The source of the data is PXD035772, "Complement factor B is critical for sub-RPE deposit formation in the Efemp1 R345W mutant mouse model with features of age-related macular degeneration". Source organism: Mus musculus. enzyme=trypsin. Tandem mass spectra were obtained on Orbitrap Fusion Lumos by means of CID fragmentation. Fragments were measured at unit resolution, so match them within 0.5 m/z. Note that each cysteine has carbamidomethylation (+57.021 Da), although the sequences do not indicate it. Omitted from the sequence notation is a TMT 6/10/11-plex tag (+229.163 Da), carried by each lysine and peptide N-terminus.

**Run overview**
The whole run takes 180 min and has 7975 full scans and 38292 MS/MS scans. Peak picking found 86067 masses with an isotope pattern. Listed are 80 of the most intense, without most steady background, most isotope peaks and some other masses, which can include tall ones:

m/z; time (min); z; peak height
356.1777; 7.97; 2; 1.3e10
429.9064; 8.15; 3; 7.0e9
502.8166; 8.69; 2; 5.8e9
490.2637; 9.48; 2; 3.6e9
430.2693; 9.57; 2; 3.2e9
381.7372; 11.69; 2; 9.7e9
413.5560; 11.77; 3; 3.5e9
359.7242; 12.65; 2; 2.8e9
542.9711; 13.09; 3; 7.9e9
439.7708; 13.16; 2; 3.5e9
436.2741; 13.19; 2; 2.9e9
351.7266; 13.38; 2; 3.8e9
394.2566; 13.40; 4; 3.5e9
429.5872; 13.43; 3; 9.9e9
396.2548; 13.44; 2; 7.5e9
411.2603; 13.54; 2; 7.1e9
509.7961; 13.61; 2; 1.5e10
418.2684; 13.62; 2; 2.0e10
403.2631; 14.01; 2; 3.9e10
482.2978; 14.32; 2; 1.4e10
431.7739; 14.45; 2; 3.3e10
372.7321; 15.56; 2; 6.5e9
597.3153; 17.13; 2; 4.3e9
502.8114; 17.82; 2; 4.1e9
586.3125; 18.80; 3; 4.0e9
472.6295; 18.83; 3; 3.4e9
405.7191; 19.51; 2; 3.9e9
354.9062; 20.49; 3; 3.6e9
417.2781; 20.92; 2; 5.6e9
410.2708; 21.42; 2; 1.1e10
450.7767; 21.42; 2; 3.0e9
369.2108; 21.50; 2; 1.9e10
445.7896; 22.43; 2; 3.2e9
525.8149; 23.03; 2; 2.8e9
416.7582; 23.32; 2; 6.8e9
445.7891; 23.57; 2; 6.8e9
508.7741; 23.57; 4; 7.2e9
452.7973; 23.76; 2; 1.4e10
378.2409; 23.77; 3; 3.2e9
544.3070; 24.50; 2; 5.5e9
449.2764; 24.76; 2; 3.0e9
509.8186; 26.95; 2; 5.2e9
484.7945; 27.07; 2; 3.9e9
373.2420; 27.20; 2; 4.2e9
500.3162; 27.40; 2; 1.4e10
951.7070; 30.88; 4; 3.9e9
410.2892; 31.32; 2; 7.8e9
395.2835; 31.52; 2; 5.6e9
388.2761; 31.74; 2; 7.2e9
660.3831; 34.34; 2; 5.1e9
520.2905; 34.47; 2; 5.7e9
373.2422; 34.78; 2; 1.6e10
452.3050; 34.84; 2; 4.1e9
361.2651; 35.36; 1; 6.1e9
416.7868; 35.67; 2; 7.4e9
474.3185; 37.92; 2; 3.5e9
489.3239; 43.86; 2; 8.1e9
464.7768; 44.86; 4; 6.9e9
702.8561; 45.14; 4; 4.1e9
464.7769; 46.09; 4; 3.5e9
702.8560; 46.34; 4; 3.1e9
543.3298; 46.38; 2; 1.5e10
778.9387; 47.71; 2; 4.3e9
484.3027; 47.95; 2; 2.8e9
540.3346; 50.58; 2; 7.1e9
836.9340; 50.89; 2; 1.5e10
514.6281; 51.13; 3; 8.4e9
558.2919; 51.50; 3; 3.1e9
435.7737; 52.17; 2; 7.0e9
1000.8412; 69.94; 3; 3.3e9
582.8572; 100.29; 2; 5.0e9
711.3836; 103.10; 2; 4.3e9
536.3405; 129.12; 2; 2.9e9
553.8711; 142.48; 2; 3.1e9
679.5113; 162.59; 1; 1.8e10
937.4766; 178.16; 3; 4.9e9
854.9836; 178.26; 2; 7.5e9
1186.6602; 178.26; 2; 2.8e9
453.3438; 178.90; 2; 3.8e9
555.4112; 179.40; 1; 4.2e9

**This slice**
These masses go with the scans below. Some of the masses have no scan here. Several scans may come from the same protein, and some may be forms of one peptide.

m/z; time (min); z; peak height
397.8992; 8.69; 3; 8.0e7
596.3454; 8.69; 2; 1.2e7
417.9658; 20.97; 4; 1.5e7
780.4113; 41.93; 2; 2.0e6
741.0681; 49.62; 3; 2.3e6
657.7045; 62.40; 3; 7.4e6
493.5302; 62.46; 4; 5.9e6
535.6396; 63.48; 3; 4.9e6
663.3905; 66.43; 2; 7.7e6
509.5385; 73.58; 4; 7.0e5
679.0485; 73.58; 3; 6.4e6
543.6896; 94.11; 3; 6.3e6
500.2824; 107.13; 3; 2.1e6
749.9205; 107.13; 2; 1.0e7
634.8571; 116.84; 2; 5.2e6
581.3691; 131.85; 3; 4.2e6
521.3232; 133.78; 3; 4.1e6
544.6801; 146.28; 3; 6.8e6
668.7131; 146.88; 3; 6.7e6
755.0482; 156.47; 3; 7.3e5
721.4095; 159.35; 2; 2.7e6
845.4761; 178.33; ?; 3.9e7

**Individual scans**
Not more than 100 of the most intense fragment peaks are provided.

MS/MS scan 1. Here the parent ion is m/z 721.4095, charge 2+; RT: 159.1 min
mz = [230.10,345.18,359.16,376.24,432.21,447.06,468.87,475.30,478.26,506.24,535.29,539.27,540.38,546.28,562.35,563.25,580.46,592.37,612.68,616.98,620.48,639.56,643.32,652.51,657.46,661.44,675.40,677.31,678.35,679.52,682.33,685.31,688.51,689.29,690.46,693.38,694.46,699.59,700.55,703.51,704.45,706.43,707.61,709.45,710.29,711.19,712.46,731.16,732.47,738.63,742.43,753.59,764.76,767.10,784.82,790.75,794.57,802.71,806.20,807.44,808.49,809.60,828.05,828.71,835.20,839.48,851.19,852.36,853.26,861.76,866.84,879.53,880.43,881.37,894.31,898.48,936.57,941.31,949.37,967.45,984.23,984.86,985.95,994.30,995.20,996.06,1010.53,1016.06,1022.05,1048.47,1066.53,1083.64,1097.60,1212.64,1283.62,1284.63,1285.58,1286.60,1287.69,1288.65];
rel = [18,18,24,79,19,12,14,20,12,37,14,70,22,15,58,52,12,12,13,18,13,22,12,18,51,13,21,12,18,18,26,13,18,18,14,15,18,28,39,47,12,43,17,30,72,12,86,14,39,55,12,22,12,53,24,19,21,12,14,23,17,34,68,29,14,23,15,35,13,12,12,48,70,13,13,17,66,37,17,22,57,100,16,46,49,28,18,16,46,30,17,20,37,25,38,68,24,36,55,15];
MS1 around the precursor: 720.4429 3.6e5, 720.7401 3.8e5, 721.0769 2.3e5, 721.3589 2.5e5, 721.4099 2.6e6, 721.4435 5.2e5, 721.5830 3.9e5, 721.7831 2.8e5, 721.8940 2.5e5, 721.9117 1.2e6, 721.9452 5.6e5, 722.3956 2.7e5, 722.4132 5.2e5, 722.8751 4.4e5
Candidate: DSMFGISVK
Confidence in the match: 99%
Could also be: -
Assigned peaks:
m/z 345.18: b1
m/z 376.24: y1
m/z 432.21: b2
m/z 475.30: y2
m/z 506.24: y7++
m/z 535.29: a3
m/z 562.35: y3
m/z 675.40: y4
m/z 682.33: a4
m/z 710.29: b4
m/z 711.19: b4 13C
m/z 712.46: prec-H2O++
m/z 732.47: y5
m/z 879.53: y6
m/z 880.43: b6
m/z 881.37: b6 13C
m/z 949.37: b7-H2O
m/z 967.45: b7
m/z 1010.53: y7
m/z 1048.47: b8-H2O
m/z 1066.53: b8
m/z 1097.60: y8

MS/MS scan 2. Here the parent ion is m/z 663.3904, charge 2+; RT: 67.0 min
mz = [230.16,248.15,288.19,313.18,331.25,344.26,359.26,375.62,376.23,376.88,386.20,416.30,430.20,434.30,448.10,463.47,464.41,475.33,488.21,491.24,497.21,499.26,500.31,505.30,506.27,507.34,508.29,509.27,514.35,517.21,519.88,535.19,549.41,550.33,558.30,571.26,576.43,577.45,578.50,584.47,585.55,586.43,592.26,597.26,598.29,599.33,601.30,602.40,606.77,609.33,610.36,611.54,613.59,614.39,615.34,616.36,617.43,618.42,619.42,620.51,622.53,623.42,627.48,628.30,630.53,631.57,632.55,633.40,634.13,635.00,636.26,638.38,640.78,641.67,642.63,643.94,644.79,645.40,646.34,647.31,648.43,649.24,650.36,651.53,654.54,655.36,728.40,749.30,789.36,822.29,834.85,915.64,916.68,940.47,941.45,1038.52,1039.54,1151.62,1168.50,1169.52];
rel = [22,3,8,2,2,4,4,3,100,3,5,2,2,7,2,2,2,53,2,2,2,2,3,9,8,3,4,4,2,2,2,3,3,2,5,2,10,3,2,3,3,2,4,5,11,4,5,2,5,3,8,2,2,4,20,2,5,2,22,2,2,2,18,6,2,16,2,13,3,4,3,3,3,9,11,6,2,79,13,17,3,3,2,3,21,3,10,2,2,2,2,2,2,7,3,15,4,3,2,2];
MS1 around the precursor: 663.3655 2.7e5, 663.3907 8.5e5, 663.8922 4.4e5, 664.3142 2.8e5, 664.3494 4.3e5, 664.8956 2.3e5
Candidate: RPDITPELR
Confidence in the match: 90%
Could also be: -
Assigned peaks:
m/z 288.19: y2
m/z 386.20: b1
m/z 514.35: y4
m/z 576.43: b8++
m/z 597.26: y5-H2O
m/z 598.29: b3
m/z 599.33: b3 13C
m/z 615.34: y5
m/z 616.36: y5 13C
m/z 654.54: prec-H2O++
m/z 728.40: y6
m/z 940.47: y8
m/z 941.45: y8 13C
m/z 1038.52: b7
m/z 1039.54: b7 13C
m/z 1151.62: b8

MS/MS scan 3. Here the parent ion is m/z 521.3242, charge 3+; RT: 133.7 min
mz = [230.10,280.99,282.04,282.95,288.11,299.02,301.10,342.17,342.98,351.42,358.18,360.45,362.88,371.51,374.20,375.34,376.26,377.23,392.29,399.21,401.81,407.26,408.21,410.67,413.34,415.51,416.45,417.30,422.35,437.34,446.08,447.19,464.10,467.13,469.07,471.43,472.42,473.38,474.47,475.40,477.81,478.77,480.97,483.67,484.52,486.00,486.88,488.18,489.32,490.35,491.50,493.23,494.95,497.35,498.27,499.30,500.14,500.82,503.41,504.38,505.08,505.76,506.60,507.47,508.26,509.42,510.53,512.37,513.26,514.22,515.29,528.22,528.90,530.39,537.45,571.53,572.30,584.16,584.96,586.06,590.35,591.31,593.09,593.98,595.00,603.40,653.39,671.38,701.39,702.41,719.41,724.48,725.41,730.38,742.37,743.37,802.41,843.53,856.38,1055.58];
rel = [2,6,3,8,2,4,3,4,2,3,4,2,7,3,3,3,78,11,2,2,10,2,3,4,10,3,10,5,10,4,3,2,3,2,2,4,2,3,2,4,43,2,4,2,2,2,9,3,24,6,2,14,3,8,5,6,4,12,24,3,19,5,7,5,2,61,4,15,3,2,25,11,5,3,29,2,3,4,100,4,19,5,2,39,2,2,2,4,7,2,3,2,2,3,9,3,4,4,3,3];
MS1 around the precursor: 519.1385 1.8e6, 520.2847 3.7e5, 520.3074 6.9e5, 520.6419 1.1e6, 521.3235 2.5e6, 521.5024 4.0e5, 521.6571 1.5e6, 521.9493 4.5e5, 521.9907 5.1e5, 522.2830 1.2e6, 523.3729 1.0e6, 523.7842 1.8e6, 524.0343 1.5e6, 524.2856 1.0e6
Candidate: LAVASATETLK
Confidence in the match: 99%
Could also be: -
Assigned peaks:
m/z 376.26: y1
m/z 377.23: y1 13C
m/z 401.81: y5-H2O++
m/z 413.34: b7-H2O++
m/z 422.35: b7++
m/z 477.81: b8-H2O++
m/z 486.88: b8++
m/z 489.32: y2
m/z 490.35: y2 13C
m/z 515.29: prec-H2O+++
m/z 528.22: b9-H2O++
m/z 537.45: b9++
m/z 584.96: b10-H2O++
m/z 590.35: y3
m/z 591.31: y3 13C
m/z 593.98: b10++
m/z 671.38: b5
m/z 719.41: y4
m/z 742.37: b6
m/z 743.37: b6 13C
m/z 843.53: b7

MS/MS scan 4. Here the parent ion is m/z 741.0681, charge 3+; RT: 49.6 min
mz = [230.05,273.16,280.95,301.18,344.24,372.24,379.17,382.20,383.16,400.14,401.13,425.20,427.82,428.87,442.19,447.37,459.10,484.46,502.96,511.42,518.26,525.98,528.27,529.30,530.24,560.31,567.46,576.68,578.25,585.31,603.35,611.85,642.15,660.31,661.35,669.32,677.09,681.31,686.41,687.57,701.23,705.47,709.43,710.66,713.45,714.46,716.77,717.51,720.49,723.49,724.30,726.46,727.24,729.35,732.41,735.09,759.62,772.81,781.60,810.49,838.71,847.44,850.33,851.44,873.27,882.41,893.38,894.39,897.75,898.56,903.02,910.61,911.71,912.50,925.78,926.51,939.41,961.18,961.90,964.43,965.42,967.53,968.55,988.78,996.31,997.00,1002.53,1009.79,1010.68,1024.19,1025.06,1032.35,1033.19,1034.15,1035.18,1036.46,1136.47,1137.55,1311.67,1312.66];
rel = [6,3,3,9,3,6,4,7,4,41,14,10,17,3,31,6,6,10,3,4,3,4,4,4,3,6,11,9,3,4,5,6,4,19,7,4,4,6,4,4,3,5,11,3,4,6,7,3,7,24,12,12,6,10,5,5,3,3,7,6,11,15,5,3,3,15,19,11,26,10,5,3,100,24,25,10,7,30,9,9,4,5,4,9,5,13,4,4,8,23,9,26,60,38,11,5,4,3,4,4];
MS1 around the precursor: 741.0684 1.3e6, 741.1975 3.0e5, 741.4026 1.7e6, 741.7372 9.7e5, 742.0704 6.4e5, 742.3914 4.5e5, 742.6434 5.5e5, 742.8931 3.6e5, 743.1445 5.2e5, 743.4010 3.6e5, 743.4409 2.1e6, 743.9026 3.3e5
Candidate: AASSGGPPLTTAAPQREPGAR
Confidence in the match: 99%
Could also be: -
Assigned peaks:
m/z 273.16: a1
m/z 301.18: b1
m/z 344.24: a2
m/z 372.24: b2
m/z 400.14: y4
m/z 401.13: y4 13C
m/z 427.82: b8++
m/z 484.46: b9++
m/z 528.27: b4-H2O
m/z 603.35: b5
m/z 660.31: b6
m/z 661.35: b6 13C
m/z 729.35: a7
m/z 781.60: y15++
m/z 838.71: y17++
m/z 847.44: b16++
m/z 882.41: y18++
m/z 893.38: y8-NH3
m/z 894.39: y8-NH3 13C
m/z 910.61: y8
m/z 911.71: b17++
m/z 925.78: y19++
m/z 961.18: y20++
m/z 964.43: y9-NH3
m/z 965.42: y9-NH3 13C
m/z 967.53: b9
m/z 968.55: b9 13C
m/z 988.78: b19++
m/z 1024.19: b20++
m/z 1311.67: b13

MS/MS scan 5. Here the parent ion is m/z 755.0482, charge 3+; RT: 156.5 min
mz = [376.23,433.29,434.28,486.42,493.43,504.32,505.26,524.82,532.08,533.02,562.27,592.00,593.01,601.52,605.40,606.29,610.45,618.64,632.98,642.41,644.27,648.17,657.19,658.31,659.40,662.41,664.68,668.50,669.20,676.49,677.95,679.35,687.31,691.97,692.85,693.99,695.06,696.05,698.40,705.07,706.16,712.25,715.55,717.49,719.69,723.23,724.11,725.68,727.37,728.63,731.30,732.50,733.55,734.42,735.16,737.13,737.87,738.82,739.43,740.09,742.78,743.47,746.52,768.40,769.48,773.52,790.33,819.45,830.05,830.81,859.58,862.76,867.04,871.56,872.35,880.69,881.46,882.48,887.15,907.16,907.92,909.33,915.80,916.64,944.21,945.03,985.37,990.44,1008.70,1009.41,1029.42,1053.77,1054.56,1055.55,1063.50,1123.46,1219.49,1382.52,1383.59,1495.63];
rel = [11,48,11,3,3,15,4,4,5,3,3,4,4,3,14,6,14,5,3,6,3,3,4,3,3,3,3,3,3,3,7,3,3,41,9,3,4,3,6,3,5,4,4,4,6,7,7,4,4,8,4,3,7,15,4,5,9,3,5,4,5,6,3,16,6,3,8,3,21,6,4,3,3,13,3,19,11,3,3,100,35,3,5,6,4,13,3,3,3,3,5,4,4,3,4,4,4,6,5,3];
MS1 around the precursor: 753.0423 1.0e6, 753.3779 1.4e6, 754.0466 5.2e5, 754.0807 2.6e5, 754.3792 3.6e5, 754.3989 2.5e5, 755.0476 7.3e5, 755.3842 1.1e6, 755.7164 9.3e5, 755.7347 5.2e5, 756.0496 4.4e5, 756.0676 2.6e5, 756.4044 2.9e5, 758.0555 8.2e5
Candidate: GDADAMSLDGGYIYTAGK
Confidence in the match: 99%
Could also be: -
Assigned peaks:
m/z 376.23: y1
m/z 433.29: y2
m/z 434.28: y2 13C
m/z 504.32: y3
m/z 505.26: y3 13C
m/z 605.40: y4
m/z 606.29: y4 13C
m/z 610.45: b11++
m/z 691.97: b12++
m/z 728.63: y12-H2O++
m/z 737.87: y12++
m/z 768.40: y5
m/z 769.48: y5 13C
m/z 790.33: b6
m/z 830.05: b14++
m/z 871.56: b15-H2O++
m/z 880.69: b15++
m/z 881.46: y6
m/z 882.48: y6 13C
m/z 907.16: b16-H2O++
m/z 990.44: b8
m/z 1219.49: b11
m/z 1382.52: b12
m/z 1383.59: b12 13C
m/z 1495.63: b13

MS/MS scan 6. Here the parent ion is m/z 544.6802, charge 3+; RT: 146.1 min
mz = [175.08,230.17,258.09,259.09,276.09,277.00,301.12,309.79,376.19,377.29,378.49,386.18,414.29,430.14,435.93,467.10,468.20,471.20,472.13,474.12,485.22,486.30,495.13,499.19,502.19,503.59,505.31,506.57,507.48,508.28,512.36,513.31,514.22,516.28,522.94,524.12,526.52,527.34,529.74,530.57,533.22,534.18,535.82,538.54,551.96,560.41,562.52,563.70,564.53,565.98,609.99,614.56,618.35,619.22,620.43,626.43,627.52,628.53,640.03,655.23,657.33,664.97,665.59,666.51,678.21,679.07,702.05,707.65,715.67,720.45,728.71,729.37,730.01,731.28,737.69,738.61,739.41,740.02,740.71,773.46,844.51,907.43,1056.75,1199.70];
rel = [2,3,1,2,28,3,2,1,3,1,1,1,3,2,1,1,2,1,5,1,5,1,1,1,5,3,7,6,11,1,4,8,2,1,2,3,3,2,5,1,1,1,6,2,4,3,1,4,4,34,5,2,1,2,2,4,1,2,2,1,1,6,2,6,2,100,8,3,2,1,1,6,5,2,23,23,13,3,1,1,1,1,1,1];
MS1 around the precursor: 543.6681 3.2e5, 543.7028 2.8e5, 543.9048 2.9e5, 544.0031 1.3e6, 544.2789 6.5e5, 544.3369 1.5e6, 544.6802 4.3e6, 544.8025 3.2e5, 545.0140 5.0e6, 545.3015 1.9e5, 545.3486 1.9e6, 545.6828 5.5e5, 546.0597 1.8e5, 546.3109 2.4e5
Candidate: ALVLFKPETR
Confidence in the match: 99%
Could also be: -
Assigned peaks:
m/z 175.08: y1
m/z 276.09: y2
m/z 414.29: b2
m/z 502.19: y4
m/z 513.31: b3
m/z 514.22: b3 13C
m/z 560.41: y7++
m/z 565.98: b6++
m/z 609.99: y8++
m/z 614.56: b7++
m/z 626.43: b4
m/z 627.52: b4 13C
m/z 666.51: y9++
m/z 679.07: b8++
m/z 729.37: b9++

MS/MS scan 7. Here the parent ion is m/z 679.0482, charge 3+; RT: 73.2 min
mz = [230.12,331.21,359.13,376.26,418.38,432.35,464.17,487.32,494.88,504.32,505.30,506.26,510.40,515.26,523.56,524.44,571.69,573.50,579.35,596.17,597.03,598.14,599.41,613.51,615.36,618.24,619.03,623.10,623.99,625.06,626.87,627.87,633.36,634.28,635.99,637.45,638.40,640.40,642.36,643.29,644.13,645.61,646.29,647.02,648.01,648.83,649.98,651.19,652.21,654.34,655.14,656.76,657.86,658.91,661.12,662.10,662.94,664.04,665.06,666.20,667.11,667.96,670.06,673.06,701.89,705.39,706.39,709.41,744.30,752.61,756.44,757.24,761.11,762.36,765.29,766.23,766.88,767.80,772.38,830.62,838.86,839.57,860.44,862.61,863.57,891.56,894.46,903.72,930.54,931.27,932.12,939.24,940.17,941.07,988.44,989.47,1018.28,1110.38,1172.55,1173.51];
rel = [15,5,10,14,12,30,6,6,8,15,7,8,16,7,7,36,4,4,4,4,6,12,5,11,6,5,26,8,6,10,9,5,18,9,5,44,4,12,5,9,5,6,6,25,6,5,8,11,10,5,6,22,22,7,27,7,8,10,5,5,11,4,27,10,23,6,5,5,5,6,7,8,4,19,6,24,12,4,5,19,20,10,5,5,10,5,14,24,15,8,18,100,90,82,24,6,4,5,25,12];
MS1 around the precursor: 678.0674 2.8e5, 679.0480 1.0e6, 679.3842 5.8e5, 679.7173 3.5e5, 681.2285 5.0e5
Candidate: EFKPSPEEEQK
Confidence in the match: 99%
Could also be: -
Assigned peaks:
m/z 331.21: a1
m/z 359.13: b1
m/z 376.26: y1
m/z 432.35: b3++
m/z 494.88: y6++
m/z 504.32: y2
m/z 506.26: b2
m/z 524.44: b5++
m/z 615.36: y3-H2O
m/z 633.36: y3
m/z 634.28: y3 13C
m/z 637.45: b7++
m/z 673.06: prec-H2O+++
m/z 701.89: b8++
m/z 762.36: y4
m/z 766.23: b9++
m/z 830.62: b10++
m/z 838.86: y10++
m/z 863.57: b3
m/z 891.56: y5
m/z 988.44: y6
m/z 989.47: y6 13C
m/z 1172.55: y8
m/z 1173.51: y8 13C

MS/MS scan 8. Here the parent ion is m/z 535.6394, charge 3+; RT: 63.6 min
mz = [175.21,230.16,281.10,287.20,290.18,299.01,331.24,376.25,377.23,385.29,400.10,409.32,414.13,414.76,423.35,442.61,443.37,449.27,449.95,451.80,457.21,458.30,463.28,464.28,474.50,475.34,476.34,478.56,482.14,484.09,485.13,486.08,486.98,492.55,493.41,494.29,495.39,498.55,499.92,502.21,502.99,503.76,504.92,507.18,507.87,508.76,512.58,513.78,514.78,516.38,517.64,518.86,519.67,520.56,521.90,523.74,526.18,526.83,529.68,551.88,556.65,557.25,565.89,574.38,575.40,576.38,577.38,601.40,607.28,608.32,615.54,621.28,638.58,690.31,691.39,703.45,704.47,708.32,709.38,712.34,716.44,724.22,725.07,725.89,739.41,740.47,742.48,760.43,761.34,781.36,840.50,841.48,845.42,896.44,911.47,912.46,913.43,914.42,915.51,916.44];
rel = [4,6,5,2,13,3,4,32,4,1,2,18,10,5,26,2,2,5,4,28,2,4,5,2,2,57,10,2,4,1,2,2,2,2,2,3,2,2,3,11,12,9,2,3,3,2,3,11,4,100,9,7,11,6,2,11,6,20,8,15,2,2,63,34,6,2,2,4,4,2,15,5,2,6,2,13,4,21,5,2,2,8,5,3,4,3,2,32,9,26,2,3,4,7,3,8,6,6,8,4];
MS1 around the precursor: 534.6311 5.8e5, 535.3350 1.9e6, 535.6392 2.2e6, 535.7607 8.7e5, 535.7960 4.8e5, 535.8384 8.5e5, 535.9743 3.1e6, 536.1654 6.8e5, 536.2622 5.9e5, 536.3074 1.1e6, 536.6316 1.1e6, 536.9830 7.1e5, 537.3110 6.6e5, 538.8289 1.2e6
Candidate: VEYSHGEVVK
Confidence in the match: 99%
Could also be: -
Assigned peaks:
m/z 376.25: y1
m/z 377.23: y1 13C
m/z 414.13: b5-H2O++
m/z 423.35: b5++
m/z 449.27: y6++
m/z 451.80: b6++
m/z 475.34: y2
m/z 476.34: y2 13C
m/z 516.38: b7++
m/z 565.89: b8++
m/z 574.38: y3
m/z 575.40: y3 13C
m/z 615.54: b9++
m/z 621.28: b3
m/z 690.31: b4-H2O
m/z 691.39: b4-H2O 13C
m/z 703.45: y4
m/z 704.47: y4 13C
m/z 708.32: b4
m/z 709.38: b4 13C
m/z 760.43: y5
m/z 761.34: y5 13C
m/z 845.42: b5

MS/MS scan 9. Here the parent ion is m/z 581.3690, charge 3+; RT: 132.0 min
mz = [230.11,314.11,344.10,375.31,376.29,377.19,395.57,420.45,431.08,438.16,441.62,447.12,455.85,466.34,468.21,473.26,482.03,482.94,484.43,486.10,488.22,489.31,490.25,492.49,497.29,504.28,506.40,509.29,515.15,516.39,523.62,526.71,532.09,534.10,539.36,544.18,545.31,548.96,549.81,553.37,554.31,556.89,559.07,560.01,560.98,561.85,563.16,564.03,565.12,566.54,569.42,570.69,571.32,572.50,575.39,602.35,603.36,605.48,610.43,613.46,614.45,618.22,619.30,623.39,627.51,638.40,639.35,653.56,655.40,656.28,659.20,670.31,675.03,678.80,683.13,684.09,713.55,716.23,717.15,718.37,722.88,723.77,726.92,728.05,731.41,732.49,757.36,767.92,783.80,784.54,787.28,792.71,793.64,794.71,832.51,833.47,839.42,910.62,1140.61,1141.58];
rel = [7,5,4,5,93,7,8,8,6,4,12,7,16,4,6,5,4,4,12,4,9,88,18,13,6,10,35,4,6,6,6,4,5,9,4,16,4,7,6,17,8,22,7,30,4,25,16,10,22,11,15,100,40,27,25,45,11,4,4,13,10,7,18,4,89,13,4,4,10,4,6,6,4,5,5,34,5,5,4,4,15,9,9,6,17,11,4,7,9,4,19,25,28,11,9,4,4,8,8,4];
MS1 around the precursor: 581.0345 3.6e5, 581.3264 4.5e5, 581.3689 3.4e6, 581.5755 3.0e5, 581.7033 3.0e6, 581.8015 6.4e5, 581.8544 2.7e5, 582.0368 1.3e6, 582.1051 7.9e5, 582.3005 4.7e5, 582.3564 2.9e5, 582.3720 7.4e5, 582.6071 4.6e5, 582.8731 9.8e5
Candidate: RIGVPSATEIIK
Confidence in the match: 99%
Could also be: -
Assigned peaks:
m/z 376.29: y1
m/z 377.19: y1 13C
m/z 420.45: b6++
m/z 455.85: b7++
m/z 489.31: y2
m/z 490.25: y2 13C
m/z 506.40: b8++
m/z 544.18: y8++
m/z 561.85: b9-H2O++
m/z 570.69: b9++
m/z 575.39: prec-H2O+++
m/z 602.35: y3
m/z 603.36: y3 13C
m/z 613.46: y10-H2O++
m/z 627.51: b10++
m/z 638.40: b4-NH3
m/z 639.35: b4-NH3 13C
m/z 655.40: b4
m/z 656.28: b4 13C
m/z 684.09: b11++
m/z 731.41: y4
m/z 832.51: y5
m/z 833.47: y5 13C
m/z 839.42: b6
m/z 910.62: b7
m/z 1140.61: b9
m/z 1141.58: b9 13C

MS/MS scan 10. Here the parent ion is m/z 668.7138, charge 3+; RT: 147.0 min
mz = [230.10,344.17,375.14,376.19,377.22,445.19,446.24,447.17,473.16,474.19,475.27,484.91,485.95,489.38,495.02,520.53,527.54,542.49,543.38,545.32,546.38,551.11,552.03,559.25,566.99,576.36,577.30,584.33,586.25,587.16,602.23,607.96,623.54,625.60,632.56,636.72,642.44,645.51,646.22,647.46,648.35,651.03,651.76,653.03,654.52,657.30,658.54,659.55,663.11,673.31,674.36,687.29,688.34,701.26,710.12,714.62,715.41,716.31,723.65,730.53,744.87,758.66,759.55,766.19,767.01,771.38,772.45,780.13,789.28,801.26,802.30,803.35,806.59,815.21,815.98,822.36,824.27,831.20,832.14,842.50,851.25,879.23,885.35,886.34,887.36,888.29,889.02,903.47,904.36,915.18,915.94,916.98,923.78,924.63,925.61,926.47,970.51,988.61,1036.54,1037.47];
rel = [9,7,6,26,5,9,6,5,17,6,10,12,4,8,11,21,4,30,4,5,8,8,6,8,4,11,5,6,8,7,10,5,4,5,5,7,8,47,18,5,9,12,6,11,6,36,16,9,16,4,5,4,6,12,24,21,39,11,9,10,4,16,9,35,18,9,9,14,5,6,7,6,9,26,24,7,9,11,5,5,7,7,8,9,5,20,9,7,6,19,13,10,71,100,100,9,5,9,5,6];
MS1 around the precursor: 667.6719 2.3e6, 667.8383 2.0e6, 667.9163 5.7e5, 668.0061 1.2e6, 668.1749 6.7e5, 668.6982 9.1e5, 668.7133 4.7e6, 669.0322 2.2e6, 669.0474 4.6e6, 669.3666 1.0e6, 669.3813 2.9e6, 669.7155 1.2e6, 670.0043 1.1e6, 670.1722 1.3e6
Candidate: TSASPETLLGEIEAK
Confidence in the match: 90%
Could also be: -
Assigned peaks:
m/z 376.19: y1
m/z 377.22: y1 13C
m/z 489.38: b3
m/z 495.02: y7++
m/z 542.49: y8-H2O++
m/z 576.36: y3 or b4
m/z 602.23: y9++
m/z 663.11: prec-H2O+++
m/z 673.31: b5
m/z 758.66: y12++
m/z 802.30: b6
m/z 815.21: b14++
m/z 903.47: b7
m/z 988.61: y7

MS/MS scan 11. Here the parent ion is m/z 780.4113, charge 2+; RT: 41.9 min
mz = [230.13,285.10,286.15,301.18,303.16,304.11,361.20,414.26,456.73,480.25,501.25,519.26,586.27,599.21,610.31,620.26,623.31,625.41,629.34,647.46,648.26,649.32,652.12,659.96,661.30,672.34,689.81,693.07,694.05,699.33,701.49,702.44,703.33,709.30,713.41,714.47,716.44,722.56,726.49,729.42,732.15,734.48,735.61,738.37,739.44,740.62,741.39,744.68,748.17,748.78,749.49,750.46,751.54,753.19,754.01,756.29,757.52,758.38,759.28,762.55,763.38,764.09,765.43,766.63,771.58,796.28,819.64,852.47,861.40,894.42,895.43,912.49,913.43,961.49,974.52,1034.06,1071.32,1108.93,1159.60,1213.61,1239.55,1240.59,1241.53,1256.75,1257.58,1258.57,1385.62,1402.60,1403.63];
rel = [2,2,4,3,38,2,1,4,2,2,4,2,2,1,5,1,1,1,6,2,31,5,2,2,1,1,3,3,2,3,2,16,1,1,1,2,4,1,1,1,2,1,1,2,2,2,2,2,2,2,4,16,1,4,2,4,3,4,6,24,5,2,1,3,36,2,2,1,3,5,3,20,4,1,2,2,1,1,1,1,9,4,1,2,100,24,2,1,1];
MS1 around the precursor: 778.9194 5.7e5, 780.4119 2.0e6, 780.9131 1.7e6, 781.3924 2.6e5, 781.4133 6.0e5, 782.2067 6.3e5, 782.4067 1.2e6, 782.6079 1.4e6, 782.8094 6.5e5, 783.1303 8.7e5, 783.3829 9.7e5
Candidate: MTADGRLPADQR
Confidence in the match: 98%
Could also be: -
Assigned peaks:
m/z 285.10: y2-H2O
m/z 286.15: y2-NH3
m/z 303.16: y2
m/z 586.27: y5
m/z 648.26: b4
m/z 649.32: b4 13C
m/z 699.33: y6
m/z 771.58: prec-H2O++
m/z 861.40: b6
m/z 894.42: y8-H2O
m/z 912.49: y8
m/z 913.43: y8 13C
m/z 1239.55: b10-H2O
m/z 1257.58: b10
m/z 1258.57: b10 13C
m/z 1385.62: b11

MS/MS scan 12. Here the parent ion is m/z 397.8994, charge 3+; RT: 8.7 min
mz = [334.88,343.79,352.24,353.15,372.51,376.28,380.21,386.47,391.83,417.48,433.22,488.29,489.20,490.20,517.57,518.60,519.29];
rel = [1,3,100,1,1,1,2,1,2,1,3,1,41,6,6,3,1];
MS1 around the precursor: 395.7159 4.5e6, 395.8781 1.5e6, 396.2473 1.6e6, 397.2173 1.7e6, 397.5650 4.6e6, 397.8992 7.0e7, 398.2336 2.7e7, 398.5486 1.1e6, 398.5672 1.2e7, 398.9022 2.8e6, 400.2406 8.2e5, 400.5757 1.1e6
Candidate: SGDNRGK
Confidence in the match: 90%
Could also be: -
Assigned peaks:
m/z 352.24: y4++
m/z 380.21: b5++
m/z 433.22: y2
m/z 489.20: b3
m/z 490.20: b3 13C

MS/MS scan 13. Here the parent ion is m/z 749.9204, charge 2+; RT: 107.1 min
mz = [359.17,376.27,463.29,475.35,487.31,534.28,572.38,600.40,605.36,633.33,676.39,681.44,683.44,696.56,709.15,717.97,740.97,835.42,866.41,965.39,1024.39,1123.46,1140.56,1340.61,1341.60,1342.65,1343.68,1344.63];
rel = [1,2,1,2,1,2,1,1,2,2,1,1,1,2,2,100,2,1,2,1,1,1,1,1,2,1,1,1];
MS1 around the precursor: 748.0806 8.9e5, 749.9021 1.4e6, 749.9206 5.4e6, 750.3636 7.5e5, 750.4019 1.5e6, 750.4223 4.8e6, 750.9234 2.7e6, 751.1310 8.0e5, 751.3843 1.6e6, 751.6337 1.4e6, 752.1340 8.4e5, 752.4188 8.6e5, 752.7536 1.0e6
Candidate: EQIM[Oxidation]AFASK
Confidence in the match: 90%
Could also be: -
Assigned peaks:
m/z 376.27: y1
m/z 463.29: y2
m/z 487.31: b2
m/z 534.28: y3
m/z 572.38: a3
m/z 740.97: prec-H2O++

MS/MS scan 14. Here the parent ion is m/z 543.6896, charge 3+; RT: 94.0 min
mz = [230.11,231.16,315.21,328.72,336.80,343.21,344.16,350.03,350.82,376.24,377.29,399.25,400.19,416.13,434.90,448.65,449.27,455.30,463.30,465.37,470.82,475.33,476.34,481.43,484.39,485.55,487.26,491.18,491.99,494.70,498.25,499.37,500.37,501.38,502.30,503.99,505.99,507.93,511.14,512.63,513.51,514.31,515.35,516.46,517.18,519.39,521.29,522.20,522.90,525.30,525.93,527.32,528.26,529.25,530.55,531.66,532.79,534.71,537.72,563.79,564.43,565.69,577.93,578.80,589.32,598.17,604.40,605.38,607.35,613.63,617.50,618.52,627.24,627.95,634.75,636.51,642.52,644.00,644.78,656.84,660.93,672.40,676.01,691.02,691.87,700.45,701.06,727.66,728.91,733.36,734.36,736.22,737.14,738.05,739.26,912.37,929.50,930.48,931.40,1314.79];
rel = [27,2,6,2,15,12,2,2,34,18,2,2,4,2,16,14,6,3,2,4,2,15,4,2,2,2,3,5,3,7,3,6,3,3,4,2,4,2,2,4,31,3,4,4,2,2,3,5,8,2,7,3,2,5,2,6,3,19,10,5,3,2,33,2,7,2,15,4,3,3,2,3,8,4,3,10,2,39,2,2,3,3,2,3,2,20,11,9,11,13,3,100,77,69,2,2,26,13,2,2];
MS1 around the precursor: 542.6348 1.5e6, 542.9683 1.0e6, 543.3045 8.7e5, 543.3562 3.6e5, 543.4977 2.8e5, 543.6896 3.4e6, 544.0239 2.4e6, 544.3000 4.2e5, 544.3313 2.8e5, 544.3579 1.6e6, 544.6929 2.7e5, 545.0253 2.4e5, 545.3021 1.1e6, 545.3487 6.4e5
Candidate: IKPVEEVK
Confidence in the match: 99%
Could also be: -
Assigned peaks:
m/z 315.21: a1
m/z 343.21: b1
m/z 350.82: b2++
m/z 376.24: y1
m/z 377.29: y1 13C
m/z 399.25: b3++
m/z 448.65: b4++
m/z 465.37: y6++
m/z 475.33: y2
m/z 476.34: y2 13C
m/z 513.51: b5++
m/z 537.72: prec-H2O+++
m/z 577.93: b6++
m/z 604.40: y3
m/z 605.38: y3 13C
m/z 627.24: b7++
m/z 644.00: y7++
m/z 672.40: a2
m/z 700.45: b2
m/z 733.36: y4
m/z 734.36: y4 13C
m/z 929.50: y6
m/z 930.48: y6 13C

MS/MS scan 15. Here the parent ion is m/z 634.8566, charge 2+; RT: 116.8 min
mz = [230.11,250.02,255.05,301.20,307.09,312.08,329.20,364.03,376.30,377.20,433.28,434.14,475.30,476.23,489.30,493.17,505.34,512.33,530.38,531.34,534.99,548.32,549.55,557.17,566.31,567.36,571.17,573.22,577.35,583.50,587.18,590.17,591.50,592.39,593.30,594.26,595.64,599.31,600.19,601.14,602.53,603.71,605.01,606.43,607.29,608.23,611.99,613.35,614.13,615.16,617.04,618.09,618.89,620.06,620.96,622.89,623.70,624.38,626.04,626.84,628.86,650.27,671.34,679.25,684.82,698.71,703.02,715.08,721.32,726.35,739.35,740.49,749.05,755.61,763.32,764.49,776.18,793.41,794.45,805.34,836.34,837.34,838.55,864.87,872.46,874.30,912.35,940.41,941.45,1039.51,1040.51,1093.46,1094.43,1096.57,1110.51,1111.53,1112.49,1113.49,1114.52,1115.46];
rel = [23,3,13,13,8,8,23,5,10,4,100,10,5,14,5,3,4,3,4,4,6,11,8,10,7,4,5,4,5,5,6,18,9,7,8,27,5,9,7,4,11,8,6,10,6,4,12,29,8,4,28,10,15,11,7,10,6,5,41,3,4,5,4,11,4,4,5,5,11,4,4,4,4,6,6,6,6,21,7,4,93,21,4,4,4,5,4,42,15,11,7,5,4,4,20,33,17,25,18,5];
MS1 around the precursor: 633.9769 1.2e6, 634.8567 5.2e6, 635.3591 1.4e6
Candidate: VFNMDGK
Confidence in the match: 99%
Could also be: -
Assigned peaks:
m/z 301.20: a1
m/z 329.20: b1
m/z 376.30: y1
m/z 433.28: y2
m/z 434.14: y2 13C
m/z 476.23: b2
m/z 548.32: y3
m/z 573.22: b3-NH3
m/z 590.17: b3
m/z 626.04: prec-H2O++
m/z 679.25: y4
m/z 721.32: b4
m/z 793.41: y5
m/z 794.45: y5 13C
m/z 836.34: b5
m/z 837.34: b5 13C
m/z 940.41: y6
m/z 941.45: y6 13C

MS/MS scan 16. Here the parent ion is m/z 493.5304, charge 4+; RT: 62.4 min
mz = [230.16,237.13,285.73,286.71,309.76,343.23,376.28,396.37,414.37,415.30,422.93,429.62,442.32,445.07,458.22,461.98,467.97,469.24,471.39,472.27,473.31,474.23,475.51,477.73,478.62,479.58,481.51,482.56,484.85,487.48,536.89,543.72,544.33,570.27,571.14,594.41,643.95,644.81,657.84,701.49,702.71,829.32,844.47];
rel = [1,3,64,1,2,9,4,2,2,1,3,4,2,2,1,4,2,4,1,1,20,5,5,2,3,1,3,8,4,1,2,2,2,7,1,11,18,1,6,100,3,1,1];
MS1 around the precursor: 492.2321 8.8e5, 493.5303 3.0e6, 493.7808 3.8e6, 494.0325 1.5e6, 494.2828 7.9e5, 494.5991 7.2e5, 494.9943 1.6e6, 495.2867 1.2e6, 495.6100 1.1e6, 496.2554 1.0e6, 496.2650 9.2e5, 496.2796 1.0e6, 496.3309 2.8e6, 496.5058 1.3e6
Candidate: KGPSEDDVDPPK
Confidence in the match: 99%
Could also be: -
Assigned peaks:
m/z 237.13: y2++
m/z 285.73: y3++
m/z 343.23: y4++
m/z 376.28: y1
m/z 473.31: y2
m/z 474.23: y2 13C
m/z 570.27: y3
m/z 571.14: y3 13C
m/z 594.41: b7++
m/z 643.95: b8++
m/z 701.49: b9++

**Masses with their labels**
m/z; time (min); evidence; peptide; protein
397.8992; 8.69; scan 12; SGDNRGK; Pebp1
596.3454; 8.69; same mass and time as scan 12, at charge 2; SGDNRGK; Pebp1
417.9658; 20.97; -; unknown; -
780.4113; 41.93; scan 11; MTADGRLPADQR; Slc25a11
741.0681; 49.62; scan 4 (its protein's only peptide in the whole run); AASSGGPPLTTAAPQREPGAR; Hcn4 (rests on one peptide)
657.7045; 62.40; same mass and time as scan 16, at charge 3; KGPSEDDVDPPK; Ddx21
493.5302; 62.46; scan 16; KGPSEDDVDPPK; Ddx21
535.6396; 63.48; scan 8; VEYSHGEVVK; Cfh
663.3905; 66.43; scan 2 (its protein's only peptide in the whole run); RPDITPELR; Orm2 (or a close relative) (rests on one peptide)
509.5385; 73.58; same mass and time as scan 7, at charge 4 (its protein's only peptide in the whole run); EFKPSPEEEQK; Trim12c (rests on one peptide)
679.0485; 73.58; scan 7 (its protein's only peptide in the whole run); EFKPSPEEEQK; Trim12c (rests on one peptide)
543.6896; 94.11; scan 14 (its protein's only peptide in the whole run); IKPVEEVK; Uncharacterized protein C1orf21 homolog (Q8K207) (rests on one peptide)
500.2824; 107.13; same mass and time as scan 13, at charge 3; EQIM[Oxidation]AFASK; Coq6
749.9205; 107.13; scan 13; EQIM[Oxidation]AFASK; Coq6
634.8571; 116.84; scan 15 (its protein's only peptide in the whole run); VFNMDGK; Trmt5 (rests on one peptide)
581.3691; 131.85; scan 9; RIGVPSATEIIK; Ddx21
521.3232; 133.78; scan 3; LAVASATETLK; Dnajc13
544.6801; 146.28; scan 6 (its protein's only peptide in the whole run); ALVLFKPETR; Nr2e3 (rests on one peptide)
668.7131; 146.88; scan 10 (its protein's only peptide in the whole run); TSASPETLLGEIEAK; Upf3a (rests on one peptide)
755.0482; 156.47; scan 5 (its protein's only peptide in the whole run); GDADAMSLDGGYIYTAGK; Ltf (rests on one peptide)
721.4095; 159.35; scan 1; DSMFGISVK; Itga6
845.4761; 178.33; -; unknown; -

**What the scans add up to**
- Scans 9 and 16: 2 peptides of Nucleolar RNA helicase 2 (Ddx21, Q9JIK5). These scans cover residues 61-72 and 634-645 of its 851 residues.